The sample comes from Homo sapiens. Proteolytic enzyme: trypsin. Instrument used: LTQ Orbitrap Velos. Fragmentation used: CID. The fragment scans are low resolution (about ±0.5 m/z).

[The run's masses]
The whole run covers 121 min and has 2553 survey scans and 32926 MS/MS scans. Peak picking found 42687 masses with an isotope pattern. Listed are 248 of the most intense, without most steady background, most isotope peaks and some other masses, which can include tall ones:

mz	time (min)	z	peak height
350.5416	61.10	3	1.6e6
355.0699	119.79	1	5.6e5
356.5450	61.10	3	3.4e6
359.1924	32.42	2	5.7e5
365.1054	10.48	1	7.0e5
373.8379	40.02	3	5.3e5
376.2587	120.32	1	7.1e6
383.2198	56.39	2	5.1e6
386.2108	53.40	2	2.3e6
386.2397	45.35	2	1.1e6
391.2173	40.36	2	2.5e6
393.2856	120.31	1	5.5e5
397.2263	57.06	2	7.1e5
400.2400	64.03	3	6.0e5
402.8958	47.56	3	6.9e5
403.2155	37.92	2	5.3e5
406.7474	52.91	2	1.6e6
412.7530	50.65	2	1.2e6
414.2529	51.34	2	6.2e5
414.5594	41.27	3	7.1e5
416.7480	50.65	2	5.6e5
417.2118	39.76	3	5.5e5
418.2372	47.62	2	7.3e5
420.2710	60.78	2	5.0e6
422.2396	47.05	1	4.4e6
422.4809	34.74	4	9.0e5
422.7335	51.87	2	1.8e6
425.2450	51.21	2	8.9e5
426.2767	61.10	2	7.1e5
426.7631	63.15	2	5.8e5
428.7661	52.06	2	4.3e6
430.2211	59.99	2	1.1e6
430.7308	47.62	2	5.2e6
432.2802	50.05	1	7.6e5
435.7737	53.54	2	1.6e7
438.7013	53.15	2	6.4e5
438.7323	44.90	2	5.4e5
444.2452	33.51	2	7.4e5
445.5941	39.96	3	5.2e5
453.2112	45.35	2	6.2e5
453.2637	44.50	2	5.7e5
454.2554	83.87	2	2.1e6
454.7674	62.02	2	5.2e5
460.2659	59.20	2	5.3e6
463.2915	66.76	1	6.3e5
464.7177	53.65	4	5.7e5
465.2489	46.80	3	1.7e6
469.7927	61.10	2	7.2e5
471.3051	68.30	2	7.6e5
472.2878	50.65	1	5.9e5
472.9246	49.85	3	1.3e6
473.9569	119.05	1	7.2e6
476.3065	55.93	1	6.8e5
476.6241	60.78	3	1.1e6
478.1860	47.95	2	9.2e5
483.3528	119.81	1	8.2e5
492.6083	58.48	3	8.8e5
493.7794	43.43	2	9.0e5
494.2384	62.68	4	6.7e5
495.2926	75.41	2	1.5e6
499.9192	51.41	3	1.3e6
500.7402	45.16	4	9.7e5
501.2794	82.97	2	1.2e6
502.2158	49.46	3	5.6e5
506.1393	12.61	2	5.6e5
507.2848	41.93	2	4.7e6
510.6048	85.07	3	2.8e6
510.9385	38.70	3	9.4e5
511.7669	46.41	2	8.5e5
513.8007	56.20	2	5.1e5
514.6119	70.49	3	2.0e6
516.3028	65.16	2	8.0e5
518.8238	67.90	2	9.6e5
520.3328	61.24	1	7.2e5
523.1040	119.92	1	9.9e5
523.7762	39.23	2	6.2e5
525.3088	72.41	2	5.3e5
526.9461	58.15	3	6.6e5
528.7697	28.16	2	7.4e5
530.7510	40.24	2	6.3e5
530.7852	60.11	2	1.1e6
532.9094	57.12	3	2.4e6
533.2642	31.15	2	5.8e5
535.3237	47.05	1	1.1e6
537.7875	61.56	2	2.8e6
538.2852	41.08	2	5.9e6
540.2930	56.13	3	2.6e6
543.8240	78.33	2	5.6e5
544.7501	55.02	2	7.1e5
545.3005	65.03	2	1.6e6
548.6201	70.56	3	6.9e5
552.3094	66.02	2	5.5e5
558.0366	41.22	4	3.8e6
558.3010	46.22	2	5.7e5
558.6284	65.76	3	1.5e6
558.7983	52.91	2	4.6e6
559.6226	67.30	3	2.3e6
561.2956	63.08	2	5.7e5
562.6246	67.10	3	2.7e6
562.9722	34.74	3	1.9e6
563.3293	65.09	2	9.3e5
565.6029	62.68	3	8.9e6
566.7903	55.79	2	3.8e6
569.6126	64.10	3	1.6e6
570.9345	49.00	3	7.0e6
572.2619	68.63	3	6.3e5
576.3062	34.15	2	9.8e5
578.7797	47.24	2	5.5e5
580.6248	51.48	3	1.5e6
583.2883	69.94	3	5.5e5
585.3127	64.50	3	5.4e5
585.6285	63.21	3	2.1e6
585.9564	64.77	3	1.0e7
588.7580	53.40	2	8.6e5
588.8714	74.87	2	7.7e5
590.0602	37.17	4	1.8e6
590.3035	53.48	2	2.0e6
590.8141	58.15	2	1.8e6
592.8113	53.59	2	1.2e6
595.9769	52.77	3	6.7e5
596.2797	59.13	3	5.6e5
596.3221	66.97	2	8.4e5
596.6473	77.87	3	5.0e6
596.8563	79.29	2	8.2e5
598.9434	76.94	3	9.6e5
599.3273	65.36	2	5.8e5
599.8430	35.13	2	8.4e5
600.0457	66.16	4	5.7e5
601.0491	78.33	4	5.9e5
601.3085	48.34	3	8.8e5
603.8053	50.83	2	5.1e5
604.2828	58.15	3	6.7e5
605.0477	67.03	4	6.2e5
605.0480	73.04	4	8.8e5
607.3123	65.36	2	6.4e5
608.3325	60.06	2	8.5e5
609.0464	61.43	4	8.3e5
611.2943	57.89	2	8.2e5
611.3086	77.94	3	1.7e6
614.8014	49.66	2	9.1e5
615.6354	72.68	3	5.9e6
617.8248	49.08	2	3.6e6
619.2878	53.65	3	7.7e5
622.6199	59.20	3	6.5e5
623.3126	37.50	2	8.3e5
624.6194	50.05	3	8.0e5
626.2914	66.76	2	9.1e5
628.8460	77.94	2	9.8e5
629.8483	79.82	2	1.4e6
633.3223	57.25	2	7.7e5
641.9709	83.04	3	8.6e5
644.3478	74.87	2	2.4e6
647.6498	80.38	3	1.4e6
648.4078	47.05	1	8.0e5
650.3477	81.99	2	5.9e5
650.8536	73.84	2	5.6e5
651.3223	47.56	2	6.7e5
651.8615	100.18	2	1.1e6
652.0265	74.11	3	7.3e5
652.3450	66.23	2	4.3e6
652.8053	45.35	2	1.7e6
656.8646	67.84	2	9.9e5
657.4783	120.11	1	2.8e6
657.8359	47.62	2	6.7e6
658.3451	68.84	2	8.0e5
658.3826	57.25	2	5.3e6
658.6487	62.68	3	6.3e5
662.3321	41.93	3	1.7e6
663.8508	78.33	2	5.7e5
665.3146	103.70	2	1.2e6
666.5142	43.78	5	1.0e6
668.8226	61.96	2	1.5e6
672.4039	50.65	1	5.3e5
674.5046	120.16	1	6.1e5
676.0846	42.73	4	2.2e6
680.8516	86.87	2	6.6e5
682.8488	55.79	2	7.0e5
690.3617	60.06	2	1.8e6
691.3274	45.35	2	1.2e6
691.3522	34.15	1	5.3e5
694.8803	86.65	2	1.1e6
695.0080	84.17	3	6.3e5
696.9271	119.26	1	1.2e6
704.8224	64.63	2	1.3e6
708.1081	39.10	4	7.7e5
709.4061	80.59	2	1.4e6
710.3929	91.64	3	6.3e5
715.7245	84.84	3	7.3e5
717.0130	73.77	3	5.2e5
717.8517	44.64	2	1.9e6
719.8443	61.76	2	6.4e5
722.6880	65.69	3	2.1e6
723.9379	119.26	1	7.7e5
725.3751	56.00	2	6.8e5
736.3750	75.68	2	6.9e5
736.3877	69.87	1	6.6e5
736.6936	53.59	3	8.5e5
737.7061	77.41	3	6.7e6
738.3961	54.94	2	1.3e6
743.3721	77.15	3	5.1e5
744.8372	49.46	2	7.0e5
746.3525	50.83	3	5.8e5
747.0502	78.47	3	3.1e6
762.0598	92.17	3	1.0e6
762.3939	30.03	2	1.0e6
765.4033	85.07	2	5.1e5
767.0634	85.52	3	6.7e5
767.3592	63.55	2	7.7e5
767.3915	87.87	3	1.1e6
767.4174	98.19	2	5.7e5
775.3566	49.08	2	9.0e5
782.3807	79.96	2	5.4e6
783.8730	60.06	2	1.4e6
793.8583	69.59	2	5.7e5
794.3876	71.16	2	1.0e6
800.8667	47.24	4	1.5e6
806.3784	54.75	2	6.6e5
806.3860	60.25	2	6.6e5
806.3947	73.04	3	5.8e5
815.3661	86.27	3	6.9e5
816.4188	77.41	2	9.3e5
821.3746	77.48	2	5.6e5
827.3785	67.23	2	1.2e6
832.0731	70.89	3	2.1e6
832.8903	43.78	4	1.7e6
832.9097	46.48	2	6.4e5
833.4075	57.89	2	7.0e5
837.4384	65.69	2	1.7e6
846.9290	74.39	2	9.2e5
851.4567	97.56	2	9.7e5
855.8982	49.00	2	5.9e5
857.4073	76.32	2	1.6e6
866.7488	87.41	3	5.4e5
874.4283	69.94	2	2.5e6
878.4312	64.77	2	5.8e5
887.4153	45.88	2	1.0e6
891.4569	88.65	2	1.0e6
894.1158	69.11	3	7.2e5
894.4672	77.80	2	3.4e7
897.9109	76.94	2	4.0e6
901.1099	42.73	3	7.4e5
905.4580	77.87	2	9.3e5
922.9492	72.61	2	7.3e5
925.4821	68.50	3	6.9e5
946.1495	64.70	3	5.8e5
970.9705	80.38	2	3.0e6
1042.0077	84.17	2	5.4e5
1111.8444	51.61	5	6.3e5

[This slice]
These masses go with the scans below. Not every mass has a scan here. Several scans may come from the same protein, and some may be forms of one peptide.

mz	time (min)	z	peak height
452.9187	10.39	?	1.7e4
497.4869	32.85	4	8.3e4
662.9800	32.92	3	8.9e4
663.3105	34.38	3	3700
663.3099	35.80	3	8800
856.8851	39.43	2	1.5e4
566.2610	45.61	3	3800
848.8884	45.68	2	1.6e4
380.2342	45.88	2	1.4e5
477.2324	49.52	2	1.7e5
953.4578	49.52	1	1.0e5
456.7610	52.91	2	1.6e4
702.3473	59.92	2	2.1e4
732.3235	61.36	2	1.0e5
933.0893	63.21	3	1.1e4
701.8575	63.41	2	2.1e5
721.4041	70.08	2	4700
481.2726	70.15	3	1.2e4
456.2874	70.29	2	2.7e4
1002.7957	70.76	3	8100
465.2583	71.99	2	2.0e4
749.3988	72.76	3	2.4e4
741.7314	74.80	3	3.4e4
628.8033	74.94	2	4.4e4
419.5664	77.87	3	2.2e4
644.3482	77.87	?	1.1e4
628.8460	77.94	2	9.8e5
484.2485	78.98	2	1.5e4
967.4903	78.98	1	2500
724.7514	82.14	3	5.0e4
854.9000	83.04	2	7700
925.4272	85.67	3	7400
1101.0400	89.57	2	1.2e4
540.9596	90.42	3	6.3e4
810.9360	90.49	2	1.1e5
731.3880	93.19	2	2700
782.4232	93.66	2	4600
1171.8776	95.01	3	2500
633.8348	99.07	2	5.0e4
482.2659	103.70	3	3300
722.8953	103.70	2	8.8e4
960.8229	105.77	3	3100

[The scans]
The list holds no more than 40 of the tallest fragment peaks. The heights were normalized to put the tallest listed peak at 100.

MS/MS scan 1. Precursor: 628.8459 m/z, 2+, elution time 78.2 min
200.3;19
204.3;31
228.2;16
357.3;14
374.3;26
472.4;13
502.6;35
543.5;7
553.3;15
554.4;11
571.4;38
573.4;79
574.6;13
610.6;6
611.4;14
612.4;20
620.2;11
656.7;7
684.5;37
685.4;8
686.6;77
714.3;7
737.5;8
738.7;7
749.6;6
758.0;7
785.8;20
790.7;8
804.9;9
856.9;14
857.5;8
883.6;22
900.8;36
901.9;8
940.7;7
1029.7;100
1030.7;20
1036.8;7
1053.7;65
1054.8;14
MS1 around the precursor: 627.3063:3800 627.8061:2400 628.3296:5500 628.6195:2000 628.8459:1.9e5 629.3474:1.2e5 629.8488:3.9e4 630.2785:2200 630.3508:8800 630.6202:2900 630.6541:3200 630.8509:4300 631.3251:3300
Assignment: NIEDVIAQGIGK
Confidence: 0.99
Marked peaks: y2 at 204.3, y4 at 374.3, y5 at 502.6, y6 at 573.4, y7 at 686.6, y8 at 785.8, y9 at 900.8, y10 at 1029.7, b2 at 228.2, b3 at 357.3, b4 at 472.4, b5 at 571.4, b6 at 684.5, b8 at 883.6, b9 at 940.7, b10 at 1053.7, b5-H2O at 553.3, b7-H2O at 737.5, b10-NH3 at 1036.8, a2 at 200.3, a5 at 543.5, precursor-H2O 2+ at 620.2, y6 isotope at 574.6, b6 isotope at 685.4, y9 isotope at 901.9, y10 isotope at 1030.7, b10 isotope at 1054.8

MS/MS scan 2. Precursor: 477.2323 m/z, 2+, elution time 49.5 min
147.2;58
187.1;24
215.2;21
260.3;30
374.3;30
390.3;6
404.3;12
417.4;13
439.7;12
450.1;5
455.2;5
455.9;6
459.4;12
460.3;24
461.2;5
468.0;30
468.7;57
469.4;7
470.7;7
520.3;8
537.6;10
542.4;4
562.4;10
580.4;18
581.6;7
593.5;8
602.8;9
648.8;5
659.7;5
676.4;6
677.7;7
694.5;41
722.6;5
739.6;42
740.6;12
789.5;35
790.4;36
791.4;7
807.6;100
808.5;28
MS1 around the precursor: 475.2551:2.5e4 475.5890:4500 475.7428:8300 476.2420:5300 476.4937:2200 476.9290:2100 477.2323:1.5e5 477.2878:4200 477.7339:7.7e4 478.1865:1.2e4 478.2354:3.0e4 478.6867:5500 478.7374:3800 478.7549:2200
Assignment: TLSDYNIQ
Confidence: 0.99
Marked peaks: y1 at 147.2, y2 at 260.3, y3 at 374.3, y4 at 537.6, y6 at 739.6, b2 at 215.2, b4 at 417.4, b5 at 580.4, b6 at 694.5, b7 at 807.6, y4-NH3 at 520.3, y6-NH3 at 722.6, b5-H2O at 562.4, b6-H2O at 676.4, b7-H2O at 789.5, precursor-H2O 2+ at 468.7, b5 isotope at 581.6, y6 isotope at 740.6, b7 isotope at 808.5

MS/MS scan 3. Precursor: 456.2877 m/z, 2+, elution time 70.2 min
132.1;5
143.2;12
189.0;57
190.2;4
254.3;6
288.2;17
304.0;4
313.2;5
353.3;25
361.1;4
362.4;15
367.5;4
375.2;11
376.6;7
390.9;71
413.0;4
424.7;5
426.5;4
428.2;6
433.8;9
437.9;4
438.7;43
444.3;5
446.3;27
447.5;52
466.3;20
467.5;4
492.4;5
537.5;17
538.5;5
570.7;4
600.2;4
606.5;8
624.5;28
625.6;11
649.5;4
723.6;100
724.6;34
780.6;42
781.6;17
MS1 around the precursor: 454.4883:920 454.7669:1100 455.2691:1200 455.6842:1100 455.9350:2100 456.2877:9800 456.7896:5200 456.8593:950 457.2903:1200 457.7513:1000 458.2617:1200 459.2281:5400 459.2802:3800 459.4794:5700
Assignment: RPLVASVGL
Confidence: 0.99
Marked peaks: y1 at 132.1, y2 at 189.0, y3 at 288.2, y4 at 375.2, y5 at 446.3, b2 at 254.3, b3 at 367.5, b4 at 466.3, b5 at 537.5, b6 at 624.5, b7 at 723.6, b7 2+ at 362.4, b8 at 780.6, b8 2+ at 390.9, y5-H2O at 428.2, b6-H2O at 606.5, precursor-H2O 2+ at 447.5, b4 isotope at 467.5, b5 isotope at 538.5, b6 isotope at 625.6, b7 isotope at 724.6, b8 isotope at 781.6

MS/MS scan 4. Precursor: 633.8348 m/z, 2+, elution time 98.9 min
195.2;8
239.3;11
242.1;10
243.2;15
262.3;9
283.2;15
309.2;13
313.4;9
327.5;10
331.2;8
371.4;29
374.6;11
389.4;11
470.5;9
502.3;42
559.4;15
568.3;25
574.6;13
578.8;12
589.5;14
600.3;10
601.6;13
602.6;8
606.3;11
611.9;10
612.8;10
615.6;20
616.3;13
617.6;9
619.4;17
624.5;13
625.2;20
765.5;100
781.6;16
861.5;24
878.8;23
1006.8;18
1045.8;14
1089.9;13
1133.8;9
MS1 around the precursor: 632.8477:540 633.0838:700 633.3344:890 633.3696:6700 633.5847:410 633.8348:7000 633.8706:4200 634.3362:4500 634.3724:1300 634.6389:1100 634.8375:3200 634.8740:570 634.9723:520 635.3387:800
Assignment: EIYPYVIQEL
Confidence: 0.99
Marked peaks: y3 at 389.4, y4 at 502.3, y5 at 601.6, y7 at 861.5, b2 at 243.2, b6 at 765.5, y3-H2O at 371.4, precursor-H2O 2+ at 625.2

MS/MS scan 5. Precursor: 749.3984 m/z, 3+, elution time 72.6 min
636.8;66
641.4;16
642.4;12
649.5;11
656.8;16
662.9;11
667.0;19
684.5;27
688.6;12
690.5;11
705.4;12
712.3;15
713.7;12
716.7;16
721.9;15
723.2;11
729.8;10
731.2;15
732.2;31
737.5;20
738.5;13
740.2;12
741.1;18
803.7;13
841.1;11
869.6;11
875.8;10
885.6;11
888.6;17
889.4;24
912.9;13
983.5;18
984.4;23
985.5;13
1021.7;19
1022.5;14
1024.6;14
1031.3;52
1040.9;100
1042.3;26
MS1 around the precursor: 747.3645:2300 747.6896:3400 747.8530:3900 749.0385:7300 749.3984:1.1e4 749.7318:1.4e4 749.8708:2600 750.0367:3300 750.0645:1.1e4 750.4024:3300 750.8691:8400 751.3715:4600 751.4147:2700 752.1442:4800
Assignment: LASVPAGGAVAVSAAPGSAAPAAGSAPA
Confidence: 0.60
Marked peaks: y8 at 641.4, y9 at 712.3, y13 at 1024.6, b18 2+ at 732.2, b20 2+ at 803.7

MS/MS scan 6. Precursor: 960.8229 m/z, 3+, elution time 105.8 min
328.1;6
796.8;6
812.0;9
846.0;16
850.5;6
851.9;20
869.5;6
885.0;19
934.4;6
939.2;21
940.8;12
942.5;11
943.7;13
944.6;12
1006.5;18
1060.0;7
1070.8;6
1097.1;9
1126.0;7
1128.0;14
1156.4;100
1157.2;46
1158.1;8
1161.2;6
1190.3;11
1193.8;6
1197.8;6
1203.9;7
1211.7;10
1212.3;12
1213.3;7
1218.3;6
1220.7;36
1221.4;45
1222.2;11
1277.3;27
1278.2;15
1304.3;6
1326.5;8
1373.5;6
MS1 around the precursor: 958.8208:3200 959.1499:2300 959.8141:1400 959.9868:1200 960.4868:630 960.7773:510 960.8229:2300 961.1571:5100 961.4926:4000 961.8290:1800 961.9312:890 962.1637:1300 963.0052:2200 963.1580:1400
Assignment: QPC[Propionamide]GQQLSGGASDSGRGPQRPDARLLR picked at isotope +2
Confidence: 0.45
Marked peaks: y10 at 1221.4, y23 2+ at 1211.7, b22 2+ at 1126.0, y10 isotope at 1222.2

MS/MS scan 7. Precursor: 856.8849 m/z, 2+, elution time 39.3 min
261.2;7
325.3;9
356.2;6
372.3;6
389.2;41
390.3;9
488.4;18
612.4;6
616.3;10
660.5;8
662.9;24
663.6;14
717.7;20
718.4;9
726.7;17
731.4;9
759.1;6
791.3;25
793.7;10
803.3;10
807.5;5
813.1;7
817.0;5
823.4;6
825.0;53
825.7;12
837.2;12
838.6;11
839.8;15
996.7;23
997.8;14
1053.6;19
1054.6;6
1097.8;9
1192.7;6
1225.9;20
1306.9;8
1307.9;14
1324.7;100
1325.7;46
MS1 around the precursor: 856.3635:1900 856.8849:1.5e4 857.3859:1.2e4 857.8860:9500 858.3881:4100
Assignment: M[Oxidation]LQPC[Propionamide]GPPADKPEEN
Confidence: 0.99
Marked peaks: y4 at 488.4, y5 at 616.3, y6 at 731.4, y9 at 996.7, y10 at 1053.6, y12 at 1324.7, y12 2+ at 662.9, b2 at 261.2, b3 at 389.2, b5 at 660.5, b6 at 717.7, b10 at 1097.8, b11 at 1225.9, b14 2+ at 791.3, y12-H2O at 1306.9, b3-NH3 at 372.3, b3 isotope at 390.3, y9 isotope at 997.8, y10 isotope at 1054.6, y12 isotope at 1325.7

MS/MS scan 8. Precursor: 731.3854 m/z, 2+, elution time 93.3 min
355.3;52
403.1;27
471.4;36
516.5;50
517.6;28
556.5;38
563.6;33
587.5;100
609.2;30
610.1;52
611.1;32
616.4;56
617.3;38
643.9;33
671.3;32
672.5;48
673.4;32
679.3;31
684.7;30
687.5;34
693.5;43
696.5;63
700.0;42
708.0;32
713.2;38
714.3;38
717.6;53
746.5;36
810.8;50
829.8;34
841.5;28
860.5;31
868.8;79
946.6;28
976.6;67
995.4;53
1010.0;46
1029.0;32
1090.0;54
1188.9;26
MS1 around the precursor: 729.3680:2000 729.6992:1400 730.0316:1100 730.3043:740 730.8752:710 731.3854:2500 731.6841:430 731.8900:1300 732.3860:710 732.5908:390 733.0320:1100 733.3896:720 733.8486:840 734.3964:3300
Assignment: GN[Deamidated]SIIM[Oxidation]LEALERV
Confidence: 0.95
Marked peaks: y4 at 516.5, y5 at 587.5, y7 at 829.8, y8 at 976.6, b7 at 746.5, b9 at 946.6, b11 at 1188.9, b4-H2O at 355.3

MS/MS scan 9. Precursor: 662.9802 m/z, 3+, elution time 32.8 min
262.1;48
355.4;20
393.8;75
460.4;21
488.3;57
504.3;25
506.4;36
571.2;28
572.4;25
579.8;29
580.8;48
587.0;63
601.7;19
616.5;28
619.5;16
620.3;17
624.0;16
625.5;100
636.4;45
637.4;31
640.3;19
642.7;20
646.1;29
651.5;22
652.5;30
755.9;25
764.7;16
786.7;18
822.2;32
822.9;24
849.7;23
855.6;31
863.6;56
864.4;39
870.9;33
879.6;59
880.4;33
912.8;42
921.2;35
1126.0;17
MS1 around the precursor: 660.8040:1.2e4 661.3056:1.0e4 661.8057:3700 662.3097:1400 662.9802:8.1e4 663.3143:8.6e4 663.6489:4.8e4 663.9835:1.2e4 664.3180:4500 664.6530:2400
Assignment: NDDDQKIEQDGIKPEDK
Confidence: 0.99
Marked peaks: y2 at 262.1, y4 at 488.3, y5 at 616.5, y7 at 786.7, y7 2+ at 393.8, y10 2+ at 579.8, y11 2+ at 636.4, y13 2+ at 764.7, y14 2+ at 822.2, y15 2+ at 879.6, y15 3+ at 587.0, b4 at 460.4, b10 2+ at 601.7, b15 2+ at 863.6, b16 2+ at 921.2, b5-NH3 or y10-H2O 2+ at 571.2

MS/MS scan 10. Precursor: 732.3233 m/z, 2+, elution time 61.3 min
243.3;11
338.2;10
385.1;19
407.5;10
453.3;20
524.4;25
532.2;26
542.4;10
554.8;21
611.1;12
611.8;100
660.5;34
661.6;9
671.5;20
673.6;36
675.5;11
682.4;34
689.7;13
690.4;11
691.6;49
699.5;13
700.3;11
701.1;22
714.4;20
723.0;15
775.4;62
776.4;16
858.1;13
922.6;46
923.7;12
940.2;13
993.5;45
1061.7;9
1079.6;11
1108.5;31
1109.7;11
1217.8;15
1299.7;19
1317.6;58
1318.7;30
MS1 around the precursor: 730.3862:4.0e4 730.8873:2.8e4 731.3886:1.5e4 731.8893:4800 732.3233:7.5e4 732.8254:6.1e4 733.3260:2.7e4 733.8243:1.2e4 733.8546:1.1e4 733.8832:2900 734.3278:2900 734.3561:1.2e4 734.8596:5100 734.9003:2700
Assignment: EILDAFDKM[Oxidation]C[Trioxidation]SK
Confidence: 0.90
Marked peaks: y3 at 385.1, y4 at 532.2, y5 at 660.5, y6 at 775.4, y7 at 922.6, y8 at 993.5, y9 at 1108.5, y9 2+ at 554.8, b2 at 243.3, b5 at 542.4, b6 at 689.7, b9 at 1079.6, b11 at 1317.6, b3-H2O at 338.2, b4-H2O at 453.3, b5-H2O at 524.4, b6-H2O at 671.5, b9-H2O at 1061.7, b11-H2O at 1299.7, y5 isotope at 661.6, y6 isotope at 776.4, y7 isotope at 923.7, y9 isotope at 1109.7, b11 isotope at 1318.7

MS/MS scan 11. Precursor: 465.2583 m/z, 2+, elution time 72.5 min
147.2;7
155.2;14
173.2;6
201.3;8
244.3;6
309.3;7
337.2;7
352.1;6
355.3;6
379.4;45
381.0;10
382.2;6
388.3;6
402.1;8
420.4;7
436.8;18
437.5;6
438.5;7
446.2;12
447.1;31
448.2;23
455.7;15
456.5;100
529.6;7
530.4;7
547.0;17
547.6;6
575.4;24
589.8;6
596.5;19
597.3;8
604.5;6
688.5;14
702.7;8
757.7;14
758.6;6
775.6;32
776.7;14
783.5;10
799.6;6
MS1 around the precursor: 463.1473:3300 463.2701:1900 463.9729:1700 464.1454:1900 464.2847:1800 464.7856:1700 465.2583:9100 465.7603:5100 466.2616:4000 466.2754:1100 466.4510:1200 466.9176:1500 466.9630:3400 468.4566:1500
Assignment: GPSLEWLK
Confidence: 0.99
Marked peaks: y1 at 147.2, y3 at 446.2, y4 at 575.4, y5 at 688.5, y6 at 775.6, y6 2+ at 388.3, y7 2+ at 436.8, b2 at 155.2, b4 at 355.3, b7 at 783.5, y6-H2O 2+ at 379.4, b4-H2O at 337.2, precursor-H2O 2+ at 456.5, y6 isotope at 776.7

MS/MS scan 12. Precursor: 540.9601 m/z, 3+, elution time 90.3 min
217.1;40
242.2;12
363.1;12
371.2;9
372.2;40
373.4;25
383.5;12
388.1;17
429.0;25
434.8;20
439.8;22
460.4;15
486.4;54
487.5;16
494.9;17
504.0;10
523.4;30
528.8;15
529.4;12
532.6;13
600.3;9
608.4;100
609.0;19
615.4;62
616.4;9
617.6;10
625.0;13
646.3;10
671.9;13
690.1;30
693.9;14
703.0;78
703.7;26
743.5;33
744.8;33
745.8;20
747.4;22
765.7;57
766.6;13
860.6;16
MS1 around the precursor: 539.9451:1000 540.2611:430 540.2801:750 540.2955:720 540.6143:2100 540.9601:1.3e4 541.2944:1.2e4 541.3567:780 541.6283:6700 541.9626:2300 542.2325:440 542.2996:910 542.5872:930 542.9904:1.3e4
Assignment: EIYPYVIQELRPT
Confidence: 0.99
Marked peaks: y2 at 217.1, y4 at 486.4, y5 at 615.4, y6 at 743.5, y6 2+ at 372.2, y7 2+ at 429.0, y10 2+ at 608.4, y11 2+ at 690.1, b6 at 765.7, b6 2+ at 383.5, b7 2+ at 439.8, b8 2+ at 504.0, b10 2+ at 625.0, b11 2+ at 703.0, b6-H2O at 747.4, b8-H2O 2+ at 494.9, b11-H2O 2+ at 693.9, y4 isotope at 487.5, y5 isotope at 616.4, b6 isotope at 766.6

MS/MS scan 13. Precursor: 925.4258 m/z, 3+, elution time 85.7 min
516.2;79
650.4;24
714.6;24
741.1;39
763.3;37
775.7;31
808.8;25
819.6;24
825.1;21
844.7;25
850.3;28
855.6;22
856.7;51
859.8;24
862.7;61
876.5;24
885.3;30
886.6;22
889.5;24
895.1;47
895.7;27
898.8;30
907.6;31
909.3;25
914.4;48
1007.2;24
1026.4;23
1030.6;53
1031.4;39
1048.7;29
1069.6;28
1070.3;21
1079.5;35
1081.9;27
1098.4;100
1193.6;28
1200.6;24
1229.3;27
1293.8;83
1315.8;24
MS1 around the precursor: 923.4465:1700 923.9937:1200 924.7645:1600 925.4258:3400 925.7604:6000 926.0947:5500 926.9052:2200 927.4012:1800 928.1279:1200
Assignment: [Acetyl]-M[Oxidation]EGGFGSDFGGSGSGKLDPGLIM[Oxidation]EQVK
Confidence: 0.90
Marked peaks: y5 at 650.4, y6 at 763.3, y7 at 876.5, y9 at 1030.6, y18 2+ at 895.1, y21 2+ at 1069.6, y22 2+ at 1098.4, y25 3+ at 819.6, y26 3+ at 862.7, y20 2+ or b10-NH3 at 1026.4, y9 isotope at 1031.4

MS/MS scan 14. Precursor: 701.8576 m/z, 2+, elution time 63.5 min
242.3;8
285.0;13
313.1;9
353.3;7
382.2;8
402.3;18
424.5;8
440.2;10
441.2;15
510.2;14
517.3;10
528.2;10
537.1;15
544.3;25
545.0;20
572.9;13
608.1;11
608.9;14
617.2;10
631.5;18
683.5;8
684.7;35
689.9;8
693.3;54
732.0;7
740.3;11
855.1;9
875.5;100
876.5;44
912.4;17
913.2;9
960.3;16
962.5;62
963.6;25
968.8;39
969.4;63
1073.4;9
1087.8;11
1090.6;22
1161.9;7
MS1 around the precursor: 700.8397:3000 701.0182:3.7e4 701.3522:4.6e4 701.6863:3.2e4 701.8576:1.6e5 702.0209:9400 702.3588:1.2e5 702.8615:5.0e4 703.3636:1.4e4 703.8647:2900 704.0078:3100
Assignment: LGAAQSPFNDLNR
Confidence: 0.99
Marked peaks: y3 at 402.3, y4 at 517.3, y5 at 631.5, y7 at 875.5, y8 at 962.5, y9 at 1090.6, y11 2+ at 617.2, b3 at 242.3, b4 at 313.1, b5 at 441.2, b6 at 528.2, b6-H2O at 510.2, precursor-H2O 2+ at 693.3, y7 isotope at 876.5, y8 isotope at 963.6

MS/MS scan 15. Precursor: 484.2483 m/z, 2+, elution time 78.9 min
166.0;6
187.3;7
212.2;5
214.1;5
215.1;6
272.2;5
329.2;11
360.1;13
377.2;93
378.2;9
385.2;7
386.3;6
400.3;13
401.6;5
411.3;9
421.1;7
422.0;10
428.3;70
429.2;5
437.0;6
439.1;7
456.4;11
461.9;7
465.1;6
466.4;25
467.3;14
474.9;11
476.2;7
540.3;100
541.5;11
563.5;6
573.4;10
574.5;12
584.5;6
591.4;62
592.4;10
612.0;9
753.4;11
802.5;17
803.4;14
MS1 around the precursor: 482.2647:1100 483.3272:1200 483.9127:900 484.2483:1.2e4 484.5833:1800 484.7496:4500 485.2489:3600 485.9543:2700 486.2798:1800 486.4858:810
Assignment: TINVYPNF
Confidence: 0.99
Marked peaks: y3 at 377.2, y4 at 540.3, y6 at 753.4, b2 at 215.1, b3 at 329.2, b4 at 428.3, b5 at 591.4, b7 at 802.5, b4-NH3 at 411.3, b5-H2O at 573.4, a2 at 187.3, y3 isotope at 378.2, b4 isotope at 429.2, y4 isotope at 541.5, b5 isotope at 592.4

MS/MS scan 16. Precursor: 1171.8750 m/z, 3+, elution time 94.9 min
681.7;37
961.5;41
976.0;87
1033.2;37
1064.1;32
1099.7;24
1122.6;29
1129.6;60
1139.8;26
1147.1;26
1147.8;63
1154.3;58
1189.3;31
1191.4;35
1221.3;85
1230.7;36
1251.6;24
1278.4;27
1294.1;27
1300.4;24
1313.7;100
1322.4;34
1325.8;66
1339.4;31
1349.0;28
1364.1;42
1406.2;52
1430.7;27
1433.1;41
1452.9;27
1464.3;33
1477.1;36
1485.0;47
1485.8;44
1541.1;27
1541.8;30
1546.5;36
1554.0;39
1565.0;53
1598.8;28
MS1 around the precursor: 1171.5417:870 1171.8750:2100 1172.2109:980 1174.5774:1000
Assignment: GAESAESADAAIM[Oxidation]NNDPNFTETIDESKKEWLI picked at isotope +1
Confidence: 0.25
Lower-ranked matches: GAESAESADAAIM[Oxidation]NNDPN[Deamidated]FTETIDESKKEWLI 0.10
The 1 Da shift has two readings: isotope or deamidation.
Marked peaks (top candidate): y17 2+ at 1033.2, y19 2+ at 1147.1, y26 2+ at 1485.0, b26 2+ at 1349.0, b28 2+ at 1477.1, b29 2+ at 1541.8, b15-H2O at 1430.7, b19 2+ or y25 3+ at 961.5

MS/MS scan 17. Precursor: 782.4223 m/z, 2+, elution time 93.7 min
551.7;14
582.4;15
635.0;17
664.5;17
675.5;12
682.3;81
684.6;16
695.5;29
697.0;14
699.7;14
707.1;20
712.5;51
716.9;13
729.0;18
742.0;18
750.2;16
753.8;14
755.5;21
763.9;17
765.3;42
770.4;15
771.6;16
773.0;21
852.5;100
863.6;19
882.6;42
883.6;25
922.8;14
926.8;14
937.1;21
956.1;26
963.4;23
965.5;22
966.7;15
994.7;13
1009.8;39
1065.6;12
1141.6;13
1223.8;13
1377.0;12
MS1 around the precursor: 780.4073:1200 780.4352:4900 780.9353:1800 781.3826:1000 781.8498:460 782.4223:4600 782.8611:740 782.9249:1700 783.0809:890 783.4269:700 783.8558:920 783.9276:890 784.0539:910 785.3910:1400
Assignment: VNNASLIGLGYTQTL
Confidence: 0.60
Marked peaks: y6 at 682.3, y8 at 852.5, y9 at 965.5, b7 at 712.5, b9 at 882.6, b6-NH3 at 582.4, b7-NH3 at 695.5, b9 isotope at 883.6

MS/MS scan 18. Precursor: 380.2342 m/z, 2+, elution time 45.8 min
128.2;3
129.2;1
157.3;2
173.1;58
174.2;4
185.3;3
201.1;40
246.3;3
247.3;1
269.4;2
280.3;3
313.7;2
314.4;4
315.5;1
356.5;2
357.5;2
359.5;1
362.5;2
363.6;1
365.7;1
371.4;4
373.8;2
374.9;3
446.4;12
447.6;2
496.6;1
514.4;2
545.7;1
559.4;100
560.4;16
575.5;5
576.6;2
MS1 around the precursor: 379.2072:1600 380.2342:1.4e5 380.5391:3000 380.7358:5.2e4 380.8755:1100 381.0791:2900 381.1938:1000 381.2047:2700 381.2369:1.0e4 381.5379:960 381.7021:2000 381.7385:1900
Assignment: AELLSVK
Confidence: 0.35
Lower-ranked matches: VTIAEVK 0.20
The evidence is split between these peptides.
Marked peaks (top candidate): y2 at 246.3, y4 at 446.4, y5 at 559.4, y5 2+ at 280.3, b2 at 201.1, b3 at 314.4, a2 at 173.1, precursor-H2O 2+ at 371.4, y4 isotope at 447.6, y5 isotope at 560.4

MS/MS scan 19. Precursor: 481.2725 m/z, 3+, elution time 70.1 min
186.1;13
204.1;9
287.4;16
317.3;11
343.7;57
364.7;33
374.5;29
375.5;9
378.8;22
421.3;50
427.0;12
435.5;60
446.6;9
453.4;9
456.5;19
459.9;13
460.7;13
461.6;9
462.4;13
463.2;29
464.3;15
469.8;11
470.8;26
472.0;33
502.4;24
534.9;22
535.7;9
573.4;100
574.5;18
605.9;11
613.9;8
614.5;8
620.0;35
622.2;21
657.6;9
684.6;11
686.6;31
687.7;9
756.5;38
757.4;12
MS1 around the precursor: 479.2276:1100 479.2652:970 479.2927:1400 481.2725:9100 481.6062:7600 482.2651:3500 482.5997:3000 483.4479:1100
Against scan 1, the neutral mass is about 185.12 Da heavier. Recurring here: scan 1's y2, y4, y5, y6 and y7. Shifted by that mass: that scan's b5 to 756.5 (b7 here).
Assignment: GKNIEDVIAQGIGK
Confidence: 0.99
Marked peaks: y2 at 204.1, y3 at 317.3, y4 at 374.5, y5 at 502.4, y6 at 573.4, y6 2+ at 287.4, y7 at 686.6, y7 2+ at 343.7, b7 at 756.5, b7 2+ at 378.8, b8 2+ at 435.5, b9 2+ at 470.8, b10 2+ at 534.9, b12 2+ at 620.0, b2 or y2-H2O at 186.1, y4 isotope at 375.5, y6 isotope at 574.5, y7 isotope at 687.7, b7 isotope at 757.4

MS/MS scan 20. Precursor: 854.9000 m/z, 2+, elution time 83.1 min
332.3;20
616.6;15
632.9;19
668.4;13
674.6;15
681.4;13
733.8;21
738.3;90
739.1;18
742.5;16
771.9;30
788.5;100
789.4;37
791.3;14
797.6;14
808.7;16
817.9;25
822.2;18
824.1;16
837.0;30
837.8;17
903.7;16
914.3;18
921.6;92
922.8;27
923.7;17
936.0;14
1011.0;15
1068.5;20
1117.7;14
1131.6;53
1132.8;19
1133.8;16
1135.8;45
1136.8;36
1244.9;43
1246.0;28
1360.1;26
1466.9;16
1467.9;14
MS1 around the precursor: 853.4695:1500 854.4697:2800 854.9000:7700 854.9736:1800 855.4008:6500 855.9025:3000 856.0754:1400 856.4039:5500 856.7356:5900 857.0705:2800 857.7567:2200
Assignment: IEDSEPHIPLIDDTD
Confidence: 0.99
Marked peaks: y7 at 788.5, y10 at 1135.8, y11 2+ at 632.9, y13 at 1466.9, b7 at 808.7, b8 at 921.6, b10 at 1131.6, b11 at 1244.9, b12 at 1360.1, b13 2+ at 738.3, y3-H2O at 332.3, y10-H2O at 1117.7, b8-H2O at 903.7, y7 isotope at 789.4, b8 isotope at 922.8, y10 isotope at 1136.8, b11 isotope at 1246.0, y13 isotope at 1467.9

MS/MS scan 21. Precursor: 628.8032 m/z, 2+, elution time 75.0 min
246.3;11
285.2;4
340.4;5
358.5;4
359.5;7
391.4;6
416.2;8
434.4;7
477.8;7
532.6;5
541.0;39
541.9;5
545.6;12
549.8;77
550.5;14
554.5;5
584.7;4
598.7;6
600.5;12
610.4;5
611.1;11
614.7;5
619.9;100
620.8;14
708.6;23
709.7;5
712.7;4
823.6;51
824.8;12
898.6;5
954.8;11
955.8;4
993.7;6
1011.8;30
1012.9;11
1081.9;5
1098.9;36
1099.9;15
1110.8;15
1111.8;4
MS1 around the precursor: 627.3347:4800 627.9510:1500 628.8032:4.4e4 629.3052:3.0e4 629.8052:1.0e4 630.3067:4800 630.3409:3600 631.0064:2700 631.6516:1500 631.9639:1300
Assignment: SASGMDYWIVK
Confidence: 0.99
Marked peaks: y3 at 359.5, y4 at 545.6, y5 at 708.6, y6 at 823.6, y7 at 954.8, y9 at 1098.9, b3 at 246.3, b5 at 434.4, b7 at 712.7, b8 at 898.6, b10 at 1110.8, y9-NH3 at 1081.9, y9-H2O 2+ at 541.0, b4-H2O at 285.2, y8 or b9 at 1011.8, precursor-H2O 2+ at 619.9, y5 isotope at 709.7, y7 isotope at 955.8, y9 isotope at 1099.9, b10 isotope at 1111.8

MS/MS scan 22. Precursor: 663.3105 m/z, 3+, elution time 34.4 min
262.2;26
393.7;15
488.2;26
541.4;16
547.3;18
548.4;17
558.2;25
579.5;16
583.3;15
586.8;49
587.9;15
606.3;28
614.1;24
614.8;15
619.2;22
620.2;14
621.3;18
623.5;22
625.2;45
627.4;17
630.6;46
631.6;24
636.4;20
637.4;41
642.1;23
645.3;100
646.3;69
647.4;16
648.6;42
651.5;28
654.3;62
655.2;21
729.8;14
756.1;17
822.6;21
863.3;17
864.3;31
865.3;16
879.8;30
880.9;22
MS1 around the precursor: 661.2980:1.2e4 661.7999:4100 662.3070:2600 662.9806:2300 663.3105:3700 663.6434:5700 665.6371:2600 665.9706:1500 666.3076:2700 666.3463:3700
Assignment: NDDDQ[Deamidated]KIEQDGIKPEDK
Confidence: 0.30
Lower-ranked matches: NDDDQKIEQDGIKPEDK picked at isotope +1 0.20; N[Deamidated]DDDQKIEQDGIKPEDK 0.20; NDDDQKIEQ[Deamidated]DGIKPEDK 0.15
Marked peaks (top candidate): y2 at 262.2, y4 at 488.2, y7 2+ at 393.7, y11 2+ at 636.4, y14 2+ at 822.6, y15 2+ at 879.8, b11 2+ at 630.6, b15 2+ at 864.3, b16 3+ at 614.8, b11-H2O 2+ at 621.3

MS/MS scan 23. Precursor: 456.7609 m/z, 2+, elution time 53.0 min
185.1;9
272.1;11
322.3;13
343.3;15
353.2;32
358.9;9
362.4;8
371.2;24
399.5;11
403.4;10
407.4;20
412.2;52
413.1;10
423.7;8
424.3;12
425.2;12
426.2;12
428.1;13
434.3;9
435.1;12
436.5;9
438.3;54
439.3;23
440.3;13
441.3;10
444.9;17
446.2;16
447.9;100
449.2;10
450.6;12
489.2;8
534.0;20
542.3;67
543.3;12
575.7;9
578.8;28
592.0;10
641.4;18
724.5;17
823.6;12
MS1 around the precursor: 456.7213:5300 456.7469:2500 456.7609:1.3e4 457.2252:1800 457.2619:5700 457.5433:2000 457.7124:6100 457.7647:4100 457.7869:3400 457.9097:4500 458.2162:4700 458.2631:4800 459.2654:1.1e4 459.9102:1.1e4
Assignment: LASVPAGGAVA
Confidence: 0.99
Marked peaks: y7 at 542.3, y8 at 641.4, b2 at 185.1, b3 at 272.1, b4 at 371.2, b9 at 724.5, b10 at 823.6, b4-H2O at 353.2, a4 at 343.3, precursor-H2O 2+ at 447.9, y7 isotope at 543.3

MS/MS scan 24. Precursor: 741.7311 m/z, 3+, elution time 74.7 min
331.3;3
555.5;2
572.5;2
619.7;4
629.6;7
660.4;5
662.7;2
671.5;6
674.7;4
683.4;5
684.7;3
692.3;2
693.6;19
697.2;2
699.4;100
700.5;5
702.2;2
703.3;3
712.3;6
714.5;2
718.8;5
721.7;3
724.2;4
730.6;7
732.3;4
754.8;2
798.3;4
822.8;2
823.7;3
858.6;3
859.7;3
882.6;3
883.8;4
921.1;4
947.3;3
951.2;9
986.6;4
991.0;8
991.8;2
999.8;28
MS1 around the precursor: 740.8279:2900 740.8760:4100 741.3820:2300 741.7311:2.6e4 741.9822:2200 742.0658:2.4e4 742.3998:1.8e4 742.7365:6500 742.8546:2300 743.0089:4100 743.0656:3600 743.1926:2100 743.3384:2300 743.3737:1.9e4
Assignment: AGPPPLVHIPEEGAQTGAGLSPK
Confidence: 0.90
Marked peaks: y3 at 331.3, y6 at 572.5, y7 at 629.6, y8 at 730.6, y9 at 858.6, y11 at 986.6, y14 2+ at 671.5, y19 2+ at 951.2, y20 2+ at 999.8, y21 3+ at 699.4, b9 at 882.6, b20 2+ at 947.3

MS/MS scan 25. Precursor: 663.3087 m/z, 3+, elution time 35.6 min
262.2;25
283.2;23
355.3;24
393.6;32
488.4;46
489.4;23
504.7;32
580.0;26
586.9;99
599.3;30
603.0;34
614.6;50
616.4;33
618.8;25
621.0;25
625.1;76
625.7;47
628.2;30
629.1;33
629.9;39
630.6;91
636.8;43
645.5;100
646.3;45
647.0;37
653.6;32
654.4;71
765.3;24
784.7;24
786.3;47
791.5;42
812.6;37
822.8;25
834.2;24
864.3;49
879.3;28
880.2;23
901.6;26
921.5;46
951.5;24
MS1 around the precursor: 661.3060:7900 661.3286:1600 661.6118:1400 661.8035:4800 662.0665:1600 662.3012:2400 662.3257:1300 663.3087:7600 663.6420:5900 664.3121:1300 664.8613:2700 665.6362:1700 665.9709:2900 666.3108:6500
Against scan 9, the neutral mass is about 0.99 Da heavier. Shared peaks include that scan's b16 2+, y2, y4, y5, y7 and y11 2+.
Assignment: NDDDQKIEQ[Deamidated]DGIKPEDK
Confidence: 0.50
Lower-ranked matches: NDDDQ[Deamidated]KIEQDGIKPEDK 0.20; N[Deamidated]DDDQKIEQDGIKPEDK 0.20
Localization is not certain.
Marked peaks (top candidate): y2 at 262.2, y4 at 488.4, y5 at 616.4, y7 at 786.3, y8 at 901.6, y11 2+ at 636.8, y13 2+ at 765.3, y14 2+ at 822.8, y16 3+ at 625.7, b11 2+ at 630.6, b15 2+ at 864.3, b16 2+ at 921.5

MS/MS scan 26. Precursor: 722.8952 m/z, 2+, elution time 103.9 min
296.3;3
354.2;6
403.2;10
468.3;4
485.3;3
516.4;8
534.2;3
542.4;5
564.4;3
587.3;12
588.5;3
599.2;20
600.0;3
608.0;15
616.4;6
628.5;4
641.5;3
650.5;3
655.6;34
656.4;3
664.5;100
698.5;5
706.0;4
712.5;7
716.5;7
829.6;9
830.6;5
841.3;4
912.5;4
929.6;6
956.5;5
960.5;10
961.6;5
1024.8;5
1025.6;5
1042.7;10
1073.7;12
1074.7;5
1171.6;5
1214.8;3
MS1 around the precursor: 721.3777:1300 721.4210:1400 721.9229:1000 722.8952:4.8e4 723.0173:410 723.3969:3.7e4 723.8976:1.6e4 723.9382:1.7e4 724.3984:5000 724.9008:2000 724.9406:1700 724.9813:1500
Relative to scan 8, this peptide measures about 16.98 Da lighter. Recurring here: that scan's y4, y5 and y7. Moved by the same mass: scan 8's b9 to 929.6, b11 to 1171.6.
Assignment: GNSIIMLEALERV
Confidence: 0.99
Marked peaks: y3 at 403.2, y4 at 516.4, y5 at 587.3, y6 at 716.5, y7 at 829.6, y8 at 960.5, y9 at 1073.7, b5 at 485.3, b6 at 616.4, b9 at 929.6, b10 at 1042.7, b11 at 1171.6, b12 2+ at 664.5, y6-H2O at 698.5, b4-H2O at 354.2, b5-NH3 at 468.3, b7-NH3 at 712.5, b9-NH3 at 912.5, b12-H2O 2+ at 655.6, y8 isotope at 961.6, y9 isotope at 1074.7

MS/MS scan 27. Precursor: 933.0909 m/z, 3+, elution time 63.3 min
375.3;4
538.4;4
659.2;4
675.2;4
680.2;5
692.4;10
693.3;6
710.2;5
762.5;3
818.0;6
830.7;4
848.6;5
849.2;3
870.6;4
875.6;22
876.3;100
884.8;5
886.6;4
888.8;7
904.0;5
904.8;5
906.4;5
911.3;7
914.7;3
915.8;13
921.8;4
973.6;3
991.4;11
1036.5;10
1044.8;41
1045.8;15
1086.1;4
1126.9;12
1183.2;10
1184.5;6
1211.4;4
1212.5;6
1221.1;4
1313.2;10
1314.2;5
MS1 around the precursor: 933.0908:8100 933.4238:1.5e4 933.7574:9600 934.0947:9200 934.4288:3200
Assignment: ATPYNYPVPVRDDGNM[Oxidation]PDVPSHPQD
Confidence: 0.90
Marked peaks: y6 at 680.2, y9 at 991.4, y15 2+ at 848.6, y19 2+ at 1044.8, y21 2+ at 1183.2, y23 2+ at 1313.2, y23 3+ at 875.6, b6 at 710.2, b8 at 906.4, b15 2+ at 830.7, b16 2+ at 904.0, b6-H2O at 692.4

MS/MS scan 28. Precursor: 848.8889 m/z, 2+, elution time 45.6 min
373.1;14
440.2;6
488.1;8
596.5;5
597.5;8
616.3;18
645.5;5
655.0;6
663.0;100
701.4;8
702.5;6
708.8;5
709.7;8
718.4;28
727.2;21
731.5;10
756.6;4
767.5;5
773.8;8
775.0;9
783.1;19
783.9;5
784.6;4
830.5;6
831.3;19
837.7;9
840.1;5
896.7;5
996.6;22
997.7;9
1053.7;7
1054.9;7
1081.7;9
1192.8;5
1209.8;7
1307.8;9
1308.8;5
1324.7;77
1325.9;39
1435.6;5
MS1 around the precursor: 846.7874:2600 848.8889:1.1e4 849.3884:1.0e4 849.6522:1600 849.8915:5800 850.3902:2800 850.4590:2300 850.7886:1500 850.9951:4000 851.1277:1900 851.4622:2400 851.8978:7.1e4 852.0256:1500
Against scan 7, this peptide measures about 15.99 Da lighter. The peaks in common include that scan's y4, y5, y6, y9, y12 and y12 2+. Shifted by that mass, divided by the ion's charge: that scan's b6 to 701.4, b10 to 1081.7, b14 2+ to 783.1.
Assignment: MLQPC[Propionamide]GPPADKPEEN
Confidence: 0.99
Marked peaks: y4 at 488.1, y5 at 616.3, y6 at 731.5, y9 at 996.6, y12 at 1324.7, y12 2+ at 663.0, y13 2+ at 727.2, b6 at 701.4, b10 at 1081.7, b14 2+ at 783.1, y7-H2O at 784.6, y12-NH3 at 1307.8, b11-NH3 at 1192.8, b3 or y3-H2O at 373.1, precursor-H2O 2+ at 840.1, y9 isotope at 997.7, y12-NH3 isotope at 1308.8, y12 isotope at 1325.9

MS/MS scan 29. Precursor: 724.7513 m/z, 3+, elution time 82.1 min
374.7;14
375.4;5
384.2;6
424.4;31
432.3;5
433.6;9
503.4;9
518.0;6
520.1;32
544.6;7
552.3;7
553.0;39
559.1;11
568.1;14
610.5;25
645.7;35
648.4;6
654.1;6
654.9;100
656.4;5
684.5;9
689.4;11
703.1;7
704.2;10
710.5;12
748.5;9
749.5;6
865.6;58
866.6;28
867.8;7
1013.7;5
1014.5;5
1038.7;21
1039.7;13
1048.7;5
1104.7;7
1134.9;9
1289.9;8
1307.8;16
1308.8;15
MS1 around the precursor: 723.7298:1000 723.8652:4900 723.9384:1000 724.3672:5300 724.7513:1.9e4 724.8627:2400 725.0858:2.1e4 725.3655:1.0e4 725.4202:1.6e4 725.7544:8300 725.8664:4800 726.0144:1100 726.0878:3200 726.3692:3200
Assignment: RPLVQATVPATPEQPVLDLK
Confidence: 0.85
Marked peaks: y3 at 375.4, y6 at 684.5, y9 at 1038.7, y9 2+ at 520.1, y12 at 1307.8, y13 2+ at 704.2, b8 at 865.6, b8 2+ at 433.6, b11 at 1134.9, b11 2+ at 568.1, b19 2+ at 1013.7, y12-H2O at 1289.9, y12-H2O 2+ at 645.7, b6-NH3 at 648.4, b7-H2O at 748.5, b11-H2O 2+ at 559.1, b8 isotope at 866.6, y9 isotope at 1039.7, y12 isotope at 1308.8

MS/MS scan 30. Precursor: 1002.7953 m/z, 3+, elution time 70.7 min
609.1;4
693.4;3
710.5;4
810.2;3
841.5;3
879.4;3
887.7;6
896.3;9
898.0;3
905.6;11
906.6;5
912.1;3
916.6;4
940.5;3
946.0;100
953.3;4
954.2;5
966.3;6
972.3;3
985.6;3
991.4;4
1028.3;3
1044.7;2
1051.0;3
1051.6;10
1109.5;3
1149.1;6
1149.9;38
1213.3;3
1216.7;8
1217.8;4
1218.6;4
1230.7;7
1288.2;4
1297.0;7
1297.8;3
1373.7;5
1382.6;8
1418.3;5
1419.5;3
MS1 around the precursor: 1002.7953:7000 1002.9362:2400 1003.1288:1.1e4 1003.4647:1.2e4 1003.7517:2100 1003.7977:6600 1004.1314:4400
Compared with scan 27, the neutral mass is about 209.11 Da heavier. Recurring here: that scan's b6. Shifted by that mass, divided by the ion's charge: scan 27's y15 2+ to 953.3 (y17 2+ here), y19 2+ to 1149.1 (y21 2+ here).
Assignment: ATPYNYPVPVRDDGNMPDVPSHPQDPQ
Confidence: 0.90
Marked peaks: y8 at 905.6, y11 at 1216.7, y17 2+ at 953.3, y19 2+ at 1051.0, y21 2+ at 1149.1, b6 at 710.5, b16 2+ at 896.3, b6-NH3 at 693.4, b9-H2O at 985.6, y11 isotope at 1217.8

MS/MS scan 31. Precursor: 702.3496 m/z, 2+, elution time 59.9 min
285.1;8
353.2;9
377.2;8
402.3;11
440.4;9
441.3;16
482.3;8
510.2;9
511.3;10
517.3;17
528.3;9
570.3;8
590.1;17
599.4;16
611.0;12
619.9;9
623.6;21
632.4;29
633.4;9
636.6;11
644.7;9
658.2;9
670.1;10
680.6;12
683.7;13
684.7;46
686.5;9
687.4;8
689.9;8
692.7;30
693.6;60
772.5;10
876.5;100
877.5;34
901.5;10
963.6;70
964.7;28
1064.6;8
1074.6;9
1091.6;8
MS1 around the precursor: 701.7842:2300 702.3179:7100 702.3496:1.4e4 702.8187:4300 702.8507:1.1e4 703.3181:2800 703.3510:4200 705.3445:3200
Against scan 14, the neutral mass is about 0.98 Da heavier. The peaks in common include scan 14's b5, b6, y3 and y4.
Assignment: LGAAQSPFN[Deamidated]DLNR
Confidence: 0.98
Marked peaks: y3 at 402.3, y4 at 517.3, y5 at 632.4, y7 at 876.5, y8 at 963.6, y8 2+ at 482.3, y9 at 1091.6, b5 at 441.3, b6 at 528.3, b8 at 772.5, y9-NH3 at 1074.6, b6-H2O at 510.2, b6-NH3 at 511.3, a4 at 285.1, precursor-H2O 2+ at 693.6, y5 isotope at 633.4, y7 isotope at 877.5, y8 isotope at 964.7

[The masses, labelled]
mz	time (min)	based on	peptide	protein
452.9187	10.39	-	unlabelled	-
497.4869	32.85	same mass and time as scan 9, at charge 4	NDDDQKIEQDGIKPEDK	GAP43
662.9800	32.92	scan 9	NDDDQKIEQDGIKPEDK	GAP43
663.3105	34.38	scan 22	NDDDQ[Deamidated]KIEQDGIKPEDK (modification uncertain)	GAP43
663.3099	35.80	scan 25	NDDDQKIEQ[Deamidated]DGIKPEDK (site uncertain)	GAP43
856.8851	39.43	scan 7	M[Oxidation]LQPC[Propionamide]GPPADKPEEN	SF3B5
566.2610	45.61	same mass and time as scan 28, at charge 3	MLQPC[Propionamide]GPPADKPEEN	SF3B5
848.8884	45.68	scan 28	MLQPC[Propionamide]GPPADKPEEN	SF3B5
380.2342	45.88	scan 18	AELLSVK (only a guess)	-
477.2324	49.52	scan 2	TLSDYNIQ	UBA52 (or a close relative)
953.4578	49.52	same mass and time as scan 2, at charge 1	TLSDYNIQ	UBA52 (or a close relative)
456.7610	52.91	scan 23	LASVPAGGAVA	RPLP2
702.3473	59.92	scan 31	LGAAQSPFN[Deamidated]DLNR	FAM241B
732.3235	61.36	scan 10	EILDAFDKM[Oxidation]C[Trioxidation]SK	PSAP
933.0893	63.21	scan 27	ATPYNYPVPVRDDGNM[Oxidation]PDVPSHPQD	NDUFA3
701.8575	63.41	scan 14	LGAAQSPFNDLNR	FAM241B
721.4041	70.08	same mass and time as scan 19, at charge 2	GKNIEDVIAQGIGK	RPLP2
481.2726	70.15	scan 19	GKNIEDVIAQGIGK	RPLP2
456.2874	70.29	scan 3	RPLVASVGL	UQCRFS1P1 (or a close relative)
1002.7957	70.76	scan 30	ATPYNYPVPVRDDGNMPDVPSHPQDPQ	NDUFA3
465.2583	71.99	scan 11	GPSLEWLK	NDUFA3
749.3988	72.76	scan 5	LASVPAGGAVAVSAAPGSAAPAAGSAPA (uncertain)	RPLP2, if the peptide is right
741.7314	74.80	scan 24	AGPPPLVHIPEEGAQTGAGLSPK	PLPPR3
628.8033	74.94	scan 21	SASGMDYWIVK	CTSC
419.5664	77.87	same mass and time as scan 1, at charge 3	NIEDVIAQGIGK	RPLP2
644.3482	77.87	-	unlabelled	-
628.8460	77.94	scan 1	NIEDVIAQGIGK	RPLP2
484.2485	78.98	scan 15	TINVYPNF	NDUFB4
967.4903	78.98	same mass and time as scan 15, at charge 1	TINVYPNF	NDUFB4
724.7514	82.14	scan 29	RPLVQATVPATPEQPVLDLK	UQCRFS1P1 (or a close relative)
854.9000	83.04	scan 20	IEDSEPHIPLIDDTD	ATP2B1
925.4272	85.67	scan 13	[Acetyl]-M[Oxidation]EGGFGSDFGGSGSGKLDPGLIM[Oxidation]EQVK	TIMM13
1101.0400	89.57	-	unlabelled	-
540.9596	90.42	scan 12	EIYPYVIQELRPT	COX5A
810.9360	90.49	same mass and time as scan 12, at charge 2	EIYPYVIQELRPT	COX5A
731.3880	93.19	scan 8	GN[Deamidated]SIIM[Oxidation]LEALERV	SNRPGP15 (or a close relative)
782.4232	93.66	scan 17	VNNASLIGLGYTQTL (uncertain)	VDAC3, if the peptide is right
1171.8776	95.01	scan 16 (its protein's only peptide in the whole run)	GAESAESADAAIM[Oxidation]NNDPNFTETIDESKKEWLI picked at isotope +1 (only a guess)	CNTNAP2, if the peptide is right (rests on one peptide)
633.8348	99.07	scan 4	EIYPYVIQEL	COX5A
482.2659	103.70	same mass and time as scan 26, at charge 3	GNSIIMLEALERV	SNRPGP15 (or a close relative)
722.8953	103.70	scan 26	GNSIIMLEALERV	SNRPGP15 (or a close relative)
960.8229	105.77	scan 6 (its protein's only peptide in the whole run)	QPC[Propionamide]GQQLSGGASDSGRGPQRPDARLLR picked at isotope +2 (only a guess)	SHROOM3, if the peptide is right (rests on one peptide)

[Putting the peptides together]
- Scans 1, 19 and 23: 3 peptides of Large ribosomal subunit protein P2 (RPLP2, P05387). These scans cover residues 48-72 of its 115 residues. Scan 5 may belong here too.
- Scans 3 and 29: 2 peptides of Putative cytochrome b-c1 complex subunit Rieske-like protein 1 (UQCRFS1P1, P0C7P4). These scans cover residues 36-55 and 71-79 of its 283 residues. Each could also come from a close relative.
- Scans 4 and 12: 2 peptides of Cytochrome c oxidase subunit 5A, mitochondrial (COX5A, P20674). These scans cover residues 121-133 of its 150 residues.
- Scans 11, 27 and 30: 3 peptides of NADH dehydrogenase [ubiquinone] 1 alpha subcomplex subunit 3 (NDUFA3, O95167). These scans cover residues 48-82 of its 84 residues.